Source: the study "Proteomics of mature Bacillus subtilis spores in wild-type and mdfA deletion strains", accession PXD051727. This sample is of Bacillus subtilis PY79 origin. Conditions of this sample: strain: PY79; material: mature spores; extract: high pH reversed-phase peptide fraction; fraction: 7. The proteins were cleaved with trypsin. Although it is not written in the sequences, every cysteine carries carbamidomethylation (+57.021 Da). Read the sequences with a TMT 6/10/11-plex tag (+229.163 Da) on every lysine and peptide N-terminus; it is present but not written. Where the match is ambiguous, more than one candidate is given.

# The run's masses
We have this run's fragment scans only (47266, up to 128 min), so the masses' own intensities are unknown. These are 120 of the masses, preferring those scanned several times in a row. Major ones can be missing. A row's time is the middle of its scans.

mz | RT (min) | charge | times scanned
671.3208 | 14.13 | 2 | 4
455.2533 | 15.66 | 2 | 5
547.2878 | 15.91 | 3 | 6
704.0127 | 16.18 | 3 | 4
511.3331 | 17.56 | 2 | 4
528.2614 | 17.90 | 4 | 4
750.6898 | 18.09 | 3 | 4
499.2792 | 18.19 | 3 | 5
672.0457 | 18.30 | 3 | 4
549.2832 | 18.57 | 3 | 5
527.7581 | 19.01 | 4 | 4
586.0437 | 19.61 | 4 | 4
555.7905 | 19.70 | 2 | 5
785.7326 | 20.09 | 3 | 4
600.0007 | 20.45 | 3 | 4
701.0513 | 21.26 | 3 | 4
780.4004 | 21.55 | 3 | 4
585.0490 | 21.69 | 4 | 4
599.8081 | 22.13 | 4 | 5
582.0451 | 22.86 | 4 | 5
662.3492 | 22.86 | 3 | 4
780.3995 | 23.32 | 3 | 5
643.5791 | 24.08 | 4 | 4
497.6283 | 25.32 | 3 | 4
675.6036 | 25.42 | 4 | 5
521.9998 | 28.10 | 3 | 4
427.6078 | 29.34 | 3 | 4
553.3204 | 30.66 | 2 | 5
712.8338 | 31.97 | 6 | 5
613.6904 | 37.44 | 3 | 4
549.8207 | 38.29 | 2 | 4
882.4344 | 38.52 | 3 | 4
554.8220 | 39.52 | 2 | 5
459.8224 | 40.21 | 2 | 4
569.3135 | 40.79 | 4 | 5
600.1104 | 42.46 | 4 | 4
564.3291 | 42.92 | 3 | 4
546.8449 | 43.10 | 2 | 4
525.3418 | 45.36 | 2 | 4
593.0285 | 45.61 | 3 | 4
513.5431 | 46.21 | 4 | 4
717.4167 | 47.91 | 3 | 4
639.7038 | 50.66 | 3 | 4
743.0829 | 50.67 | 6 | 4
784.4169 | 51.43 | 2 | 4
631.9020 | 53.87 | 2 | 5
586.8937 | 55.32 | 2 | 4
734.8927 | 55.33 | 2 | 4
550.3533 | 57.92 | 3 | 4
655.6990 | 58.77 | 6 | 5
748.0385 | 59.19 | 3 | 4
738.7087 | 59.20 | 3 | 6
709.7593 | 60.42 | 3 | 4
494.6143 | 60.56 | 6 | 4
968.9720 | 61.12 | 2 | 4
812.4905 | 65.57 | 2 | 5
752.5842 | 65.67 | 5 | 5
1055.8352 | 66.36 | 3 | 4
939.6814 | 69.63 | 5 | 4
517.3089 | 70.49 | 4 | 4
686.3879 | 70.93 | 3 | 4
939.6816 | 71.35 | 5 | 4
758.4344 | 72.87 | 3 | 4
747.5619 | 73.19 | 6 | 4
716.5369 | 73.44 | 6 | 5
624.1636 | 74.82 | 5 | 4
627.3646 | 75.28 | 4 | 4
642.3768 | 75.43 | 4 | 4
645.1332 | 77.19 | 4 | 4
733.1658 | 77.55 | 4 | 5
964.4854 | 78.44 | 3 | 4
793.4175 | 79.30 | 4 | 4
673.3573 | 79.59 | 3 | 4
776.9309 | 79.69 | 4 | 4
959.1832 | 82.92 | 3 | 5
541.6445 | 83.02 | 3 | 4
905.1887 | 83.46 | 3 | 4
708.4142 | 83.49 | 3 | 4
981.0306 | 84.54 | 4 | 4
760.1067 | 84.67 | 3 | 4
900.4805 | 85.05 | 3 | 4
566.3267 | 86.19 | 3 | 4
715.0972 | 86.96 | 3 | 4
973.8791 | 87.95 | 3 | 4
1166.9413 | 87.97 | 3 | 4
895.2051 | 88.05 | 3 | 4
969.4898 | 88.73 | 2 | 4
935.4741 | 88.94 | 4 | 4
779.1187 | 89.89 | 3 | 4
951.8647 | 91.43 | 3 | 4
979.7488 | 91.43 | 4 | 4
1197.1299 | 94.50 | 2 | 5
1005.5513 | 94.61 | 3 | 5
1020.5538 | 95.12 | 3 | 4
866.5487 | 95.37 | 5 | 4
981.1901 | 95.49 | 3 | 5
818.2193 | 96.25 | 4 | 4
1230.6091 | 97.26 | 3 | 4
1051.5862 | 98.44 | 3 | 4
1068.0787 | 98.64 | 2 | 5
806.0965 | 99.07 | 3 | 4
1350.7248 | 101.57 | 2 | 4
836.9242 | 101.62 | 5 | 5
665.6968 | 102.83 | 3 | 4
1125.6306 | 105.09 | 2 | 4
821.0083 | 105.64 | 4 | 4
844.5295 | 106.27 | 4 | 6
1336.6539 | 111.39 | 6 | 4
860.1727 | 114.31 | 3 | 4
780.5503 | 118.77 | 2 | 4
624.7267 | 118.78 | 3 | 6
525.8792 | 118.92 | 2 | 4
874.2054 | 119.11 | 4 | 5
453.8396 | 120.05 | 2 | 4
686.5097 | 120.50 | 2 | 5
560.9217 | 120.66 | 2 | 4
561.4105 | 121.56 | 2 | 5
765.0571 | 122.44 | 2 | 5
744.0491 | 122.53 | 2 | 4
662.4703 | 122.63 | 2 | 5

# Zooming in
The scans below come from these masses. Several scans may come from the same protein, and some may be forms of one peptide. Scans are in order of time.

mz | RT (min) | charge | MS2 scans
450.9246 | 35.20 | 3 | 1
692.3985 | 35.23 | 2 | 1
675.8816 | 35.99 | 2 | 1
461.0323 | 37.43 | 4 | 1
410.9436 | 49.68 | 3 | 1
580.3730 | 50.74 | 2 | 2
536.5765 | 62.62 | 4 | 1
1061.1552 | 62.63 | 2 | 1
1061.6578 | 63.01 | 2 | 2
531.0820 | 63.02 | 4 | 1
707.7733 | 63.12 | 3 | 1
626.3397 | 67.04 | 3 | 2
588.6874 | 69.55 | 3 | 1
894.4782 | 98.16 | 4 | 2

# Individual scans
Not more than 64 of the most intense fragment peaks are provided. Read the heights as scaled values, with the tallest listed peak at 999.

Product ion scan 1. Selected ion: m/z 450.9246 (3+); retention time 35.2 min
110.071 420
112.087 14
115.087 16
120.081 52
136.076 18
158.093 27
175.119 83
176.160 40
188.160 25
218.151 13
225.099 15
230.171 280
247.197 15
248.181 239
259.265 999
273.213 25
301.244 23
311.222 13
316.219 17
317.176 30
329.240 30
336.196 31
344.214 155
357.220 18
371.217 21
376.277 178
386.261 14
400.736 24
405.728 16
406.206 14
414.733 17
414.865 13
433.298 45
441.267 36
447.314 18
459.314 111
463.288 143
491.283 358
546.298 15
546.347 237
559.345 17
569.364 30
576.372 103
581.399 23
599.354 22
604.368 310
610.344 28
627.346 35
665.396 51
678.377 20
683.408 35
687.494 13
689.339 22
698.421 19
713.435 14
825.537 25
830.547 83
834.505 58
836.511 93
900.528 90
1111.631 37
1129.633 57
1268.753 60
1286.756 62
Peptide call: NFLHSM(ox)K [99%]
Source protein: Spore coat protein B (cotB, P07789)
Labelled peaks: 376.277 -> y1, 610.344 -> y3, 344.214 -> b1, 491.283 -> b2, 604.368 -> b3, 371.217 -> b4^2, 414.733 -> b5^2, 459.314 -> y2-CH4SO, 546.347 -> y3-CH4SO, 683.408 -> y4-CH4SO, 405.728 -> b5-H2O^2, 316.219 -> a1, 463.288 -> a2, 576.372 -> a3, 110.071 -> imm(H), 120.081 -> imm(F), 230.171 -> cleaved tag

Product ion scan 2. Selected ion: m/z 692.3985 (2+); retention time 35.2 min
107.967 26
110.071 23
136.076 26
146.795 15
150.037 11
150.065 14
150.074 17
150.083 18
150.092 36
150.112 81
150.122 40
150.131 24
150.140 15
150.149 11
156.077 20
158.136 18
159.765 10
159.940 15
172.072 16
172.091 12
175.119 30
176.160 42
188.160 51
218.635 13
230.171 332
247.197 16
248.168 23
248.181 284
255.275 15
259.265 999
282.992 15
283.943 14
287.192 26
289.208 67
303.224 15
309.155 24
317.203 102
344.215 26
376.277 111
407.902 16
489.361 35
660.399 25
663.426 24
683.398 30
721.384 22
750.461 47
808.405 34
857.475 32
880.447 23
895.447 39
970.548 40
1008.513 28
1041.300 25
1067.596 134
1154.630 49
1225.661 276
Peptide call: SPGYSSSIK [99%]
Source protein: Spore coat protein B (cotB, P07789)
Labelled peaks: 376.277 -> y1, 489.361 -> y2, 663.426 -> y4, 750.461 -> y5, 970.548 -> y7, 1067.596 -> y8, 317.203 -> b1, 808.405 -> b6, 289.208 -> a1, 683.398 -> precursor-H2O^2, 136.076 -> imm(Y), 230.171 -> cleaved tag

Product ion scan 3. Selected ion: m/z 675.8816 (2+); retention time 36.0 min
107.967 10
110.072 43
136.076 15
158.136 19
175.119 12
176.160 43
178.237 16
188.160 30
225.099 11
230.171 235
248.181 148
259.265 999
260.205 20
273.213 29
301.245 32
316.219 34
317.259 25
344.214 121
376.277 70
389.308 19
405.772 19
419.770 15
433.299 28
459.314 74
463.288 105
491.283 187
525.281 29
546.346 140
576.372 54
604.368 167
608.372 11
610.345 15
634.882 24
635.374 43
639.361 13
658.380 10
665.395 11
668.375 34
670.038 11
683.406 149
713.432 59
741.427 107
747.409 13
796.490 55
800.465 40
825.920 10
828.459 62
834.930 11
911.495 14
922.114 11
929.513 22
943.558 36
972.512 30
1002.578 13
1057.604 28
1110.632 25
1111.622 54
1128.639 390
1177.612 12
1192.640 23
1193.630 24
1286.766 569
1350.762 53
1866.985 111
Same neutral mass as scan 1, in a different charge state. Shared peaks include scan 1's b1, b2, b3, y1 and y3.
Peptide call: NFLHSM(ox)K [99%]
Source protein: Spore coat protein B (cotB, P07789)
Labelled peaks: 376.277 -> y1, 610.345 -> y3, 747.409 -> y4, 344.214 -> b1, 491.283 -> b2, 604.368 -> b3, 741.427 -> b4, 828.459 -> b5, 459.314 -> y2-CH4SO, 546.346 -> y3-CH4SO, 683.406 -> y4-CH4SO, 796.490 -> y5-CH4SO, 943.558 -> y6-CH4SO, 911.495 -> b6-CH4SO, 316.219 -> a1, 463.288 -> a2, 576.372 -> a3, 713.432 -> a4, 800.465 -> a5, 1350.762 -> precursor, 110.072 -> imm(H), 230.171 -> cleaved tag

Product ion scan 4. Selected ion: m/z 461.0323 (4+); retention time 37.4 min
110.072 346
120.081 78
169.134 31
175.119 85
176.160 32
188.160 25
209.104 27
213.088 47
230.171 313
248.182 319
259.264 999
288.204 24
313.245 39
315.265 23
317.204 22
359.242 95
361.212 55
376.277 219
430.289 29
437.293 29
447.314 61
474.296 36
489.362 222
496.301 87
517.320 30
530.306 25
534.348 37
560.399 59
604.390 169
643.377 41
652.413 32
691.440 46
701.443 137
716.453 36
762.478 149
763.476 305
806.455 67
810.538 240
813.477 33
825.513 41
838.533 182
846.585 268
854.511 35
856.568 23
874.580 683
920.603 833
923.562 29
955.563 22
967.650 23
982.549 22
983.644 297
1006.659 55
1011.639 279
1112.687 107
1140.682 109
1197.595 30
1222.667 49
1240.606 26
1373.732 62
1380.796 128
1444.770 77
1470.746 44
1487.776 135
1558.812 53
Peptide call: SISKHEPDLK [99%]
Source protein: Spore coat protein B (cotB, P07789)
Labelled peaks: 376.277 -> y1, 489.362 -> y2, 604.390 -> y3, 701.443 -> y4, 317.204 -> b1, 430.289 -> b2, 517.320 -> b3, 874.580 -> b4, 1011.639 -> b5, 1140.682 -> b6, 856.568 -> b4-H2O, 846.585 -> a4, 983.644 -> a5, 1112.687 -> a6, 110.072 -> imm(H), 230.171 -> cleaved tag

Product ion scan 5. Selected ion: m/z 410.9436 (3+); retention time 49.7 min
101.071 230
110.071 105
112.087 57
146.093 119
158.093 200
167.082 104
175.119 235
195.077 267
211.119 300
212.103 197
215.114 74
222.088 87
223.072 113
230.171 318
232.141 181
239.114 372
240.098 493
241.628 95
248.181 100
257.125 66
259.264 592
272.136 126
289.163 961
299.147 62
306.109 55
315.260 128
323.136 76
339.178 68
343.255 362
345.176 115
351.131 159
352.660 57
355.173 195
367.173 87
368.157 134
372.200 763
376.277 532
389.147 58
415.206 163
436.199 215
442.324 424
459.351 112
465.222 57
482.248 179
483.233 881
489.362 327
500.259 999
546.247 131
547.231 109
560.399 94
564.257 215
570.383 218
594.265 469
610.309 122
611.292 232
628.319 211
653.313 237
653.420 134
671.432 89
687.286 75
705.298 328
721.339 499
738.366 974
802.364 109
Peptide call: no reliable match

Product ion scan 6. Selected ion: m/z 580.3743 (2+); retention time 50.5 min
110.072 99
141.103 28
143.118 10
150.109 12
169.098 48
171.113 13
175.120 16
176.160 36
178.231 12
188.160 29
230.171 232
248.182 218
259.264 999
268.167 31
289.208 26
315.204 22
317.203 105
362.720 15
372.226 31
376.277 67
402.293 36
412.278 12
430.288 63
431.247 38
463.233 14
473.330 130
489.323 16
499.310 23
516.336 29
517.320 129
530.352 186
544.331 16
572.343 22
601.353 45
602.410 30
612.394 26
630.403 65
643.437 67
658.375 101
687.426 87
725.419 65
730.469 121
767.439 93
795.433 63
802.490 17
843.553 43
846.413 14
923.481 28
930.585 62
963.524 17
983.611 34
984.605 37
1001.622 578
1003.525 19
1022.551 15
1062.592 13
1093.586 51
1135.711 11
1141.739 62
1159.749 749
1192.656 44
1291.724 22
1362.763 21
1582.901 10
Peptide call: SISLGPK [95%]
Source protein: Spore coat protein B (cotB, P07789)
Labelled peaks: 376.277 -> y1, 473.330 -> y2, 530.352 -> y3, 643.437 -> y4, 730.469 -> y5, 843.553 -> y6, 317.203 -> b1, 430.288 -> b2, 517.320 -> b3, 630.403 -> b4, 687.426 -> b5, 412.278 -> b2-H2O, 499.310 -> b3-H2O, 612.394 -> b4-H2O, 289.208 -> a1, 402.293 -> a2, 489.323 -> a3, 602.410 -> a4, 1159.749 -> precursor, 268.167 -> int. LGP, 230.171 -> cleaved tag

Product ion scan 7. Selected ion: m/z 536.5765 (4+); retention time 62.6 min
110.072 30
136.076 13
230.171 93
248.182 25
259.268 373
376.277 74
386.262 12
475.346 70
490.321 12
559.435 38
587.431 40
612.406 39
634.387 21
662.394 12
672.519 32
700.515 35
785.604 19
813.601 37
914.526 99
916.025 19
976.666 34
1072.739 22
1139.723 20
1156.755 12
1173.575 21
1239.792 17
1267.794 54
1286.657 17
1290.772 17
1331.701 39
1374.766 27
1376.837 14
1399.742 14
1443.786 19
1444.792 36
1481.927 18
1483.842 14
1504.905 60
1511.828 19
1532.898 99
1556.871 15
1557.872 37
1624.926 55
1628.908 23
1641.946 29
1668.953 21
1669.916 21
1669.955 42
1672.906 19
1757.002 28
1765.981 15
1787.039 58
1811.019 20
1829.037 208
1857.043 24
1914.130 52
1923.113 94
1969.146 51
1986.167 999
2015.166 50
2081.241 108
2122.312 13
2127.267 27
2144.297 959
Peptide call: KIIYYQLEHVK, carrying a sodium ion in place of a proton (+21.982 Da) at an undetermined site [40%]
Source protein: Spore coat protein B (cotB, P07789), if the peptide is right
Labelled peaks: 376.277 -> y1, 475.346 -> y2, 612.406 -> y3, 1443.786 -> y9, 1556.871 -> y10, 587.431 -> b1, 700.515 -> b2, 813.601 -> b3, 976.666 -> b4, 1139.723 -> b5, 1267.794 -> b6, 1668.953 -> b9, 559.435 -> a1, 672.519 -> a2, 785.604 -> a3, 1239.792 -> a6, 110.072 -> imm(H), 136.076 -> imm(Y), 230.171 -> cleaved tag

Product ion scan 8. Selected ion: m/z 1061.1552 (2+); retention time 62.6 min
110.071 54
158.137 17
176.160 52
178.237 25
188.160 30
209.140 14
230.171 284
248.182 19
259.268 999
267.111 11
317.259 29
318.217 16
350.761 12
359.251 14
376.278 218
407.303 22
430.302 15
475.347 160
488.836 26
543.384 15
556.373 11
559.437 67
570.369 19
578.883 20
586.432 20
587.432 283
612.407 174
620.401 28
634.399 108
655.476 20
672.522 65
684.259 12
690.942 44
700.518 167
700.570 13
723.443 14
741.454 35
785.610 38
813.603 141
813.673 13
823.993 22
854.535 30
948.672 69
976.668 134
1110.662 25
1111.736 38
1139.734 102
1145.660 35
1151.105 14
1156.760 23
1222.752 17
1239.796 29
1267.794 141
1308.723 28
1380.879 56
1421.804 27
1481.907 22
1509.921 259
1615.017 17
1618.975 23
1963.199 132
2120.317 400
Peptide call: KIIYYQLEHVK [99%]
Source protein: Spore coat protein B (cotB, P07789)
Labelled peaks: 376.278 -> y1, 475.347 -> y2, 612.407 -> y3, 741.454 -> y4, 854.535 -> y5, 1145.660 -> y7, 1308.723 -> y8, 1421.804 -> y9, 587.432 -> b1, 700.518 -> b2, 813.603 -> b3, 976.668 -> b4, 1139.734 -> b5, 570.369 -> b5^2, 1267.794 -> b6, 634.399 -> b6^2, 1380.879 -> b7, 690.942 -> b7^2, 1509.921 -> b8, 823.993 -> b9^2, 359.251 -> y1-NH3, 723.443 -> y4-H2O, 559.437 -> a1, 672.522 -> a2, 785.610 -> a3, 948.672 -> a4, 1111.736 -> a5, 1239.796 -> a6, 267.111 -> int. EH, 110.071 -> imm(H), 230.171 -> cleaved tag

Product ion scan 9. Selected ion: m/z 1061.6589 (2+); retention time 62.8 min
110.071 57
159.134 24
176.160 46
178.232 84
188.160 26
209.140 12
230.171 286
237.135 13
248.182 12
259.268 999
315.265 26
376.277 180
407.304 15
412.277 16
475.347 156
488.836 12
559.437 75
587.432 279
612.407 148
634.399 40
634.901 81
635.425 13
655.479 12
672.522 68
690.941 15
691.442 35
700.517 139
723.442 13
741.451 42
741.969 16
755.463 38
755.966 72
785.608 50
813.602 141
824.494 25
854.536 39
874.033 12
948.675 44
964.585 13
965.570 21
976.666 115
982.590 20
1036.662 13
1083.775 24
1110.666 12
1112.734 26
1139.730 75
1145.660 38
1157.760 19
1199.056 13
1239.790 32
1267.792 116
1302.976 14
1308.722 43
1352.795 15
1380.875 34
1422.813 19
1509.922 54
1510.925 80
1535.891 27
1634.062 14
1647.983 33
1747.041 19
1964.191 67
Peptide call: KIIYYQLEHVK picked at isotope +1 [99%]
Source protein: Spore coat protein B (cotB, P07789)
Labelled peaks: 376.277 -> y1, 475.347 -> y2, 612.407 -> y3, 741.451 -> y4, 854.536 -> y5, 982.590 -> y6, 1145.660 -> y7, 1308.722 -> y8, 587.432 -> b1, 700.517 -> b2, 813.602 -> b3, 976.666 -> b4, 1139.730 -> b5, 1267.792 -> b6, 634.399 -> b6^2, 1380.875 -> b7, 690.941 -> b7^2, 1509.922 -> b8, 755.463 -> b8^2, 723.442 -> y4-H2O, 964.585 -> y6-H2O, 965.570 -> y6-NH3, 559.437 -> a1, 672.522 -> a2, 785.608 -> a3, 948.675 -> a4, 1239.790 -> a6, 209.140 -> int. HV-CO, 237.135 -> int. HV, 110.071 -> imm(H), 230.171 -> cleaved tag, 634.901 -> b6^2 M+1, 691.442 -> b7^2 M+1, 755.966 -> b8^2 M+1, 1510.925 -> b8 M+1

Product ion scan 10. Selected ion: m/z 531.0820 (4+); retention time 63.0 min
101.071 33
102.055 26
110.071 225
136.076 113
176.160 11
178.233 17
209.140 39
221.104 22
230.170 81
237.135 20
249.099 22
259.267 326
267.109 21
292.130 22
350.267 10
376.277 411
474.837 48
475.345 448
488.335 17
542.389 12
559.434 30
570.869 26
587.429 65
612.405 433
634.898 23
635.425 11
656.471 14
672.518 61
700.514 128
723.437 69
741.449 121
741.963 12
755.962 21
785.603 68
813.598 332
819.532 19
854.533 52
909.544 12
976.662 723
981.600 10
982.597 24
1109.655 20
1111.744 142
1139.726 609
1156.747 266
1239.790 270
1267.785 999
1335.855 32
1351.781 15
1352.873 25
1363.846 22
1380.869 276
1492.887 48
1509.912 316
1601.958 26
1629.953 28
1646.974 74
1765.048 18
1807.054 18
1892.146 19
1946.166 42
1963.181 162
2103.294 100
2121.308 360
The same neutral mass as scan 8, at another charge and at about the same time. The peaks in common include that scan's b6, b7, b8, y1, y2, y3, y4 and y5.
Peptide call: KIIYYQLEHVK [99%]
Source protein: Spore coat protein B (cotB, P07789)
Labelled peaks: 376.277 -> y1, 475.345 -> y2, 612.405 -> y3, 741.449 -> y4, 854.533 -> y5, 982.597 -> y6, 587.429 -> b1, 700.514 -> b2, 813.598 -> b3, 976.662 -> b4, 1139.726 -> b5, 1267.785 -> b6, 1380.869 -> b7, 1509.912 -> b8, 1646.974 -> b9, 723.437 -> y4-H2O, 1363.846 -> b7-NH3, 1492.887 -> b8-NH3, 1629.953 -> b9-NH3, 559.434 -> a1, 672.518 -> a2, 785.603 -> a3, 1239.790 -> a6, 1352.873 -> a7, 2121.308 -> precursor, 209.140 -> int. HV-CO, 237.135 -> int. HV, 249.099 -> int. EH-H2O, 267.109 -> int. EH, 292.130 -> int. YQ, 101.071 -> imm(Q), 102.055 -> imm(E), 110.071 -> imm(H), 136.076 -> imm(Y), 230.170 -> cleaved tag

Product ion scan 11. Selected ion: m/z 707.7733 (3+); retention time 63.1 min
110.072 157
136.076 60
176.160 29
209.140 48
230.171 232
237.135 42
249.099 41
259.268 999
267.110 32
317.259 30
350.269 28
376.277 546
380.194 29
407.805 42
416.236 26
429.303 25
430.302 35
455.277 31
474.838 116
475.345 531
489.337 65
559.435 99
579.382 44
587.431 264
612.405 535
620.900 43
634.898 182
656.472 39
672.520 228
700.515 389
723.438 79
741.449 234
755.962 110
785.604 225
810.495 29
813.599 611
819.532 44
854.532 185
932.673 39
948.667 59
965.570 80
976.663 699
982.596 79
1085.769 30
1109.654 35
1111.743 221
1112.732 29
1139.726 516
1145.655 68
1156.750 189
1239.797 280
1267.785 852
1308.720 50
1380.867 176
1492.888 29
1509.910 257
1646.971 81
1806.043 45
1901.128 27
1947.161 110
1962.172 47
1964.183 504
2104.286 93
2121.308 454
The same neutral mass as scan 10, at another charge and at about the same time. Recurring here: scan 10's b8, b9, y1, y2, y3, y4, y5 and y6.
Peptide call: KIIYYQLEHVK [99%]
Source protein: Spore coat protein B (cotB, P07789)
Labelled peaks: 376.277 -> y1, 475.345 -> y2, 612.405 -> y3, 741.449 -> y4, 854.532 -> y5, 982.596 -> y6, 1145.655 -> y7, 1308.720 -> y8, 587.431 -> b1, 700.515 -> b2, 813.599 -> b3, 976.663 -> b4, 1139.726 -> b5, 1267.785 -> b6, 1380.867 -> b7, 1509.910 -> b8, 1646.971 -> b9, 723.438 -> y4-H2O, 965.570 -> y6-NH3, 1492.888 -> b8-NH3, 559.435 -> a1, 672.520 -> a2, 785.604 -> a3, 948.667 -> a4, 1239.797 -> a6, 2121.308 -> precursor, 209.140 -> int. HV-CO, 237.135 -> int. HV, 249.099 -> int. EH-H2O, 267.110 -> int. EH, 380.194 -> int. LEH, 110.072 -> imm(H), 136.076 -> imm(Y), 230.171 -> cleaved tag

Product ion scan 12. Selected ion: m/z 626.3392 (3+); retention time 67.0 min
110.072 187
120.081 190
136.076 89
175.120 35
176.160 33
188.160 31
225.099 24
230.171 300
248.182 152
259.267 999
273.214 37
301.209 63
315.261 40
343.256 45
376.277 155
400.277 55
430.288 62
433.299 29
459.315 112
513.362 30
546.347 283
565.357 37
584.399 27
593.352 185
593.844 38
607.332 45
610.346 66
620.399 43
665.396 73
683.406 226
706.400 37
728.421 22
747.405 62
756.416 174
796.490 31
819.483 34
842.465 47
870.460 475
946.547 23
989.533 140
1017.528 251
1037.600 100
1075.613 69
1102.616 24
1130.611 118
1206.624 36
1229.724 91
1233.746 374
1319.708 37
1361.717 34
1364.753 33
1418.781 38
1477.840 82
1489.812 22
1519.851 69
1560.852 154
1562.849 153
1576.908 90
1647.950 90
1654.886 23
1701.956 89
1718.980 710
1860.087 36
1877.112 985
Relative to scan 1, the neutral mass is about 526.24 Da heavier. Recurring here: scan 1's y1 and y3. Moved by the same mass: that scan's b1 to 870.460 (b5 here), b2 to 1017.528 (b6 here), b3 to 1130.611 (b7 here).
Peptide call: ISYYNFLHSM(ox)K [99%]
Source protein: Spore coat protein B (cotB, P07789)
Labelled peaks: 376.277 -> y1, 610.346 -> y3, 747.405 -> y4, 343.256 -> b1, 430.288 -> b2, 593.352 -> b3, 756.416 -> b4, 870.460 -> b5, 1017.528 -> b6, 1130.611 -> b7, 459.315 -> y2-CH4SO, 546.347 -> y3-CH4SO, 683.406 -> y4-CH4SO, 796.490 -> y5-CH4SO, 315.261 -> a1, 565.357 -> a3, 728.421 -> a4, 842.465 -> a5, 989.533 -> a6, 1102.616 -> a7, 110.072 -> imm(H), 120.081 -> imm(F), 136.076 -> imm(Y), 230.171 -> cleaved tag

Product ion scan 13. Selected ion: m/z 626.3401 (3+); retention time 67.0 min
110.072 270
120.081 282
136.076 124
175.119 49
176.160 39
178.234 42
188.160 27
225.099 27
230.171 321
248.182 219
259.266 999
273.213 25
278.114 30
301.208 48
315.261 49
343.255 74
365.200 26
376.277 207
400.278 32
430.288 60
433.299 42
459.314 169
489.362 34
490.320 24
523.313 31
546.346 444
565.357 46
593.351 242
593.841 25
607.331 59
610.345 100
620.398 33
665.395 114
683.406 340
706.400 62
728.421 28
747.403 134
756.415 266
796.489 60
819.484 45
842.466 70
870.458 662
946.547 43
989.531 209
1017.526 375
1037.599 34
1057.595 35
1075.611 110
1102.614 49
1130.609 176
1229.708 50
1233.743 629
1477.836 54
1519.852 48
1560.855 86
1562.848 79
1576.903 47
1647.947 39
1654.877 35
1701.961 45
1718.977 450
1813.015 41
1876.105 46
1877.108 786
The same precursor as scan 12 and at about the same time. Shared peaks include scan 12's b3, b4, b5, b6, b7, y1, y3 and y4.
Peptide call: ISYYNFLHSM(ox)K [99%]
Source protein: Spore coat protein B (cotB, P07789)
Labelled peaks: 376.277 -> y1, 523.313 -> y2, 610.345 -> y3, 747.403 -> y4, 343.255 -> b1, 430.288 -> b2, 593.351 -> b3, 756.415 -> b4, 870.458 -> b5, 1017.526 -> b6, 1130.609 -> b7, 459.314 -> y2-CH4SO, 546.346 -> y3-CH4SO, 683.406 -> y4-CH4SO, 365.200 -> y4-H2O^2, 796.489 -> y5-CH4SO, 1057.595 -> y7-CH4SO, 315.261 -> a1, 565.357 -> a3, 728.421 -> a4, 842.466 -> a5, 989.531 -> a6, 1102.614 -> a7, 110.072 -> imm(H), 120.081 -> imm(F), 136.076 -> imm(Y), 230.171 -> cleaved tag

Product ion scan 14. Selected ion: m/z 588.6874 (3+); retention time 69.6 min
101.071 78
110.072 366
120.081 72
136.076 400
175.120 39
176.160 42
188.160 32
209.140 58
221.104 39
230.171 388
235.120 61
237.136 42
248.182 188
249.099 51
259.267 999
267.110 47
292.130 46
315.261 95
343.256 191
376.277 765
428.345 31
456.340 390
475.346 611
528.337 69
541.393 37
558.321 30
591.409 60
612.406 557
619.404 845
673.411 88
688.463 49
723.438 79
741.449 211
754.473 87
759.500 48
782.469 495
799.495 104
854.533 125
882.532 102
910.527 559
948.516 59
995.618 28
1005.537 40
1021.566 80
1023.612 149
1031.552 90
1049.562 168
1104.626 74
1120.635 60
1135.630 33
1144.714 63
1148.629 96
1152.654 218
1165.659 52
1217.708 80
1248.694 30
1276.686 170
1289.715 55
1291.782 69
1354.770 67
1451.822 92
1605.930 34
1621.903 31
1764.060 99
Relative to scan 8, this peptide measures about 357.26 Da lighter. The peaks in common include scan 8's y1, y2, y3, y4 and y5. Shifted by that mass: scan 8's b2 to 343.256 (b1 here), b3 to 456.340 (b2 here), b4 to 619.404 (b3 here), b5 to 782.469 (b4 here), b6 to 910.527 (b5 here).
Peptide call: IIYYQLEHVK [99%]
Source protein: Spore coat protein B (cotB, P07789)
Labelled peaks: 376.277 -> y1, 475.346 -> y2, 612.406 -> y3, 741.449 -> y4, 854.533 -> y5, 343.256 -> b1, 456.340 -> b2, 619.404 -> b3, 782.469 -> b4, 910.527 -> b5, 1023.612 -> b6, 1152.654 -> b7, 1289.715 -> b8, 723.438 -> y4-H2O, 1135.630 -> b7-NH3, 315.261 -> a1, 428.345 -> a2, 591.409 -> a3, 754.473 -> a4, 995.618 -> a6, 882.532 -> precursor^2, 1764.060 -> precursor, 209.140 -> int. HV-CO, 237.136 -> int. HV, 249.099 -> int. EH-H2O, 267.110 -> int. EH, 292.130 -> int. YQ, 101.071 -> imm(Q), 110.072 -> imm(H), 136.076 -> imm(Y), 230.171 -> cleaved tag

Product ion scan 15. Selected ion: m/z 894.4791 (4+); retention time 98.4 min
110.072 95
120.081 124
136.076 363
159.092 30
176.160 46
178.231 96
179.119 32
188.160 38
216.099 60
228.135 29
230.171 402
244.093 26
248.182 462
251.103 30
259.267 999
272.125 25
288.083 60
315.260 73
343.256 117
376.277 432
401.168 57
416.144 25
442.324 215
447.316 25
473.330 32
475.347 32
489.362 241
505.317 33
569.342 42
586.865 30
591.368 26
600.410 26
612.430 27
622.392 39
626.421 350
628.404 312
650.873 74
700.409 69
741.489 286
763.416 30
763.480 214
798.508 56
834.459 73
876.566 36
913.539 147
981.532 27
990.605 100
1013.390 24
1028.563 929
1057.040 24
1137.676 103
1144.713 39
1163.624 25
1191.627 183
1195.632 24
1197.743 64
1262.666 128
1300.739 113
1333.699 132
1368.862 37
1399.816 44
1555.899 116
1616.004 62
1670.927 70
Peptide call: LVWLGDDYAALNTNEDGVVYFNIHHIK [90%]
Source protein: Spore coat protein B (cotB, P07789)
Labelled peaks: 376.277 -> y1, 489.362 -> y2, 626.421 -> y3, 763.480 -> y4, 876.566 -> y5, 990.605 -> y6, 1137.676 -> y7, 569.342 -> y7^2, 1300.739 -> y8, 650.873 -> y8^2, 1399.816 -> y9, 700.409 -> y9^2, 1555.899 -> y11, 1670.927 -> y12, 343.256 -> b1, 442.324 -> b2, 628.404 -> b3, 741.489 -> b4, 798.508 -> b5, 913.539 -> b6, 1028.563 -> b7, 1191.627 -> b8, 1262.666 -> b9, 1333.699 -> b10, 315.260 -> a1, 600.410 -> a3, 216.099 -> int. NT, 228.135 -> int. LN, 244.093 -> int. NE, 272.125 -> int. DGV, 288.083 -> int. GDD, 401.168 -> int. LGDD, 416.144 -> int. NEDG, 110.072 -> imm(H), 120.081 -> imm(F), 136.076 -> imm(Y), 159.092 -> imm(W), 230.171 -> cleaved tag

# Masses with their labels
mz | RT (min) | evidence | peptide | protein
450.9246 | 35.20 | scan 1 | NFLHSM(ox)K | cotB
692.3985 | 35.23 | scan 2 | SPGYSSSIK | cotB
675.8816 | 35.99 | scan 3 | NFLHSM(ox)K | cotB
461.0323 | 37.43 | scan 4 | SISKHEPDLK | cotB
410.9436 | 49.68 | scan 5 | not assigned | -
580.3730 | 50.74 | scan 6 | SISLGPK | cotB
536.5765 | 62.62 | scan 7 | KIIYYQLEHVK plus a sodium ion in place of a proton (+21.982 Da), site not determined (only a guess) | cotB, if the peptide is right
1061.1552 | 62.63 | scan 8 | KIIYYQLEHVK | cotB
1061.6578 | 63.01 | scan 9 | KIIYYQLEHVK picked at isotope +1 | cotB
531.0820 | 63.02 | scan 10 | KIIYYQLEHVK | cotB
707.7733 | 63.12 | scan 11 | KIIYYQLEHVK | cotB
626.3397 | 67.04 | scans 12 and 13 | ISYYNFLHSM(ox)K | cotB
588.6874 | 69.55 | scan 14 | IIYYQLEHVK | cotB
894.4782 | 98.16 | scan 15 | LVWLGDDYAALNTNEDGVVYFNIHHIK | cotB

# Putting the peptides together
- Scans 1, 2, 3, 4, 6, 8, 9, 10, 11, 12, 13, 14 and 15: 8 peptides of Spore coat protein B (cotB, P07789). These scans cover residues 14-24, 57-67, 117-153, 220-226 and 346-354 of its 380 residues. Scan 7 may belong here too.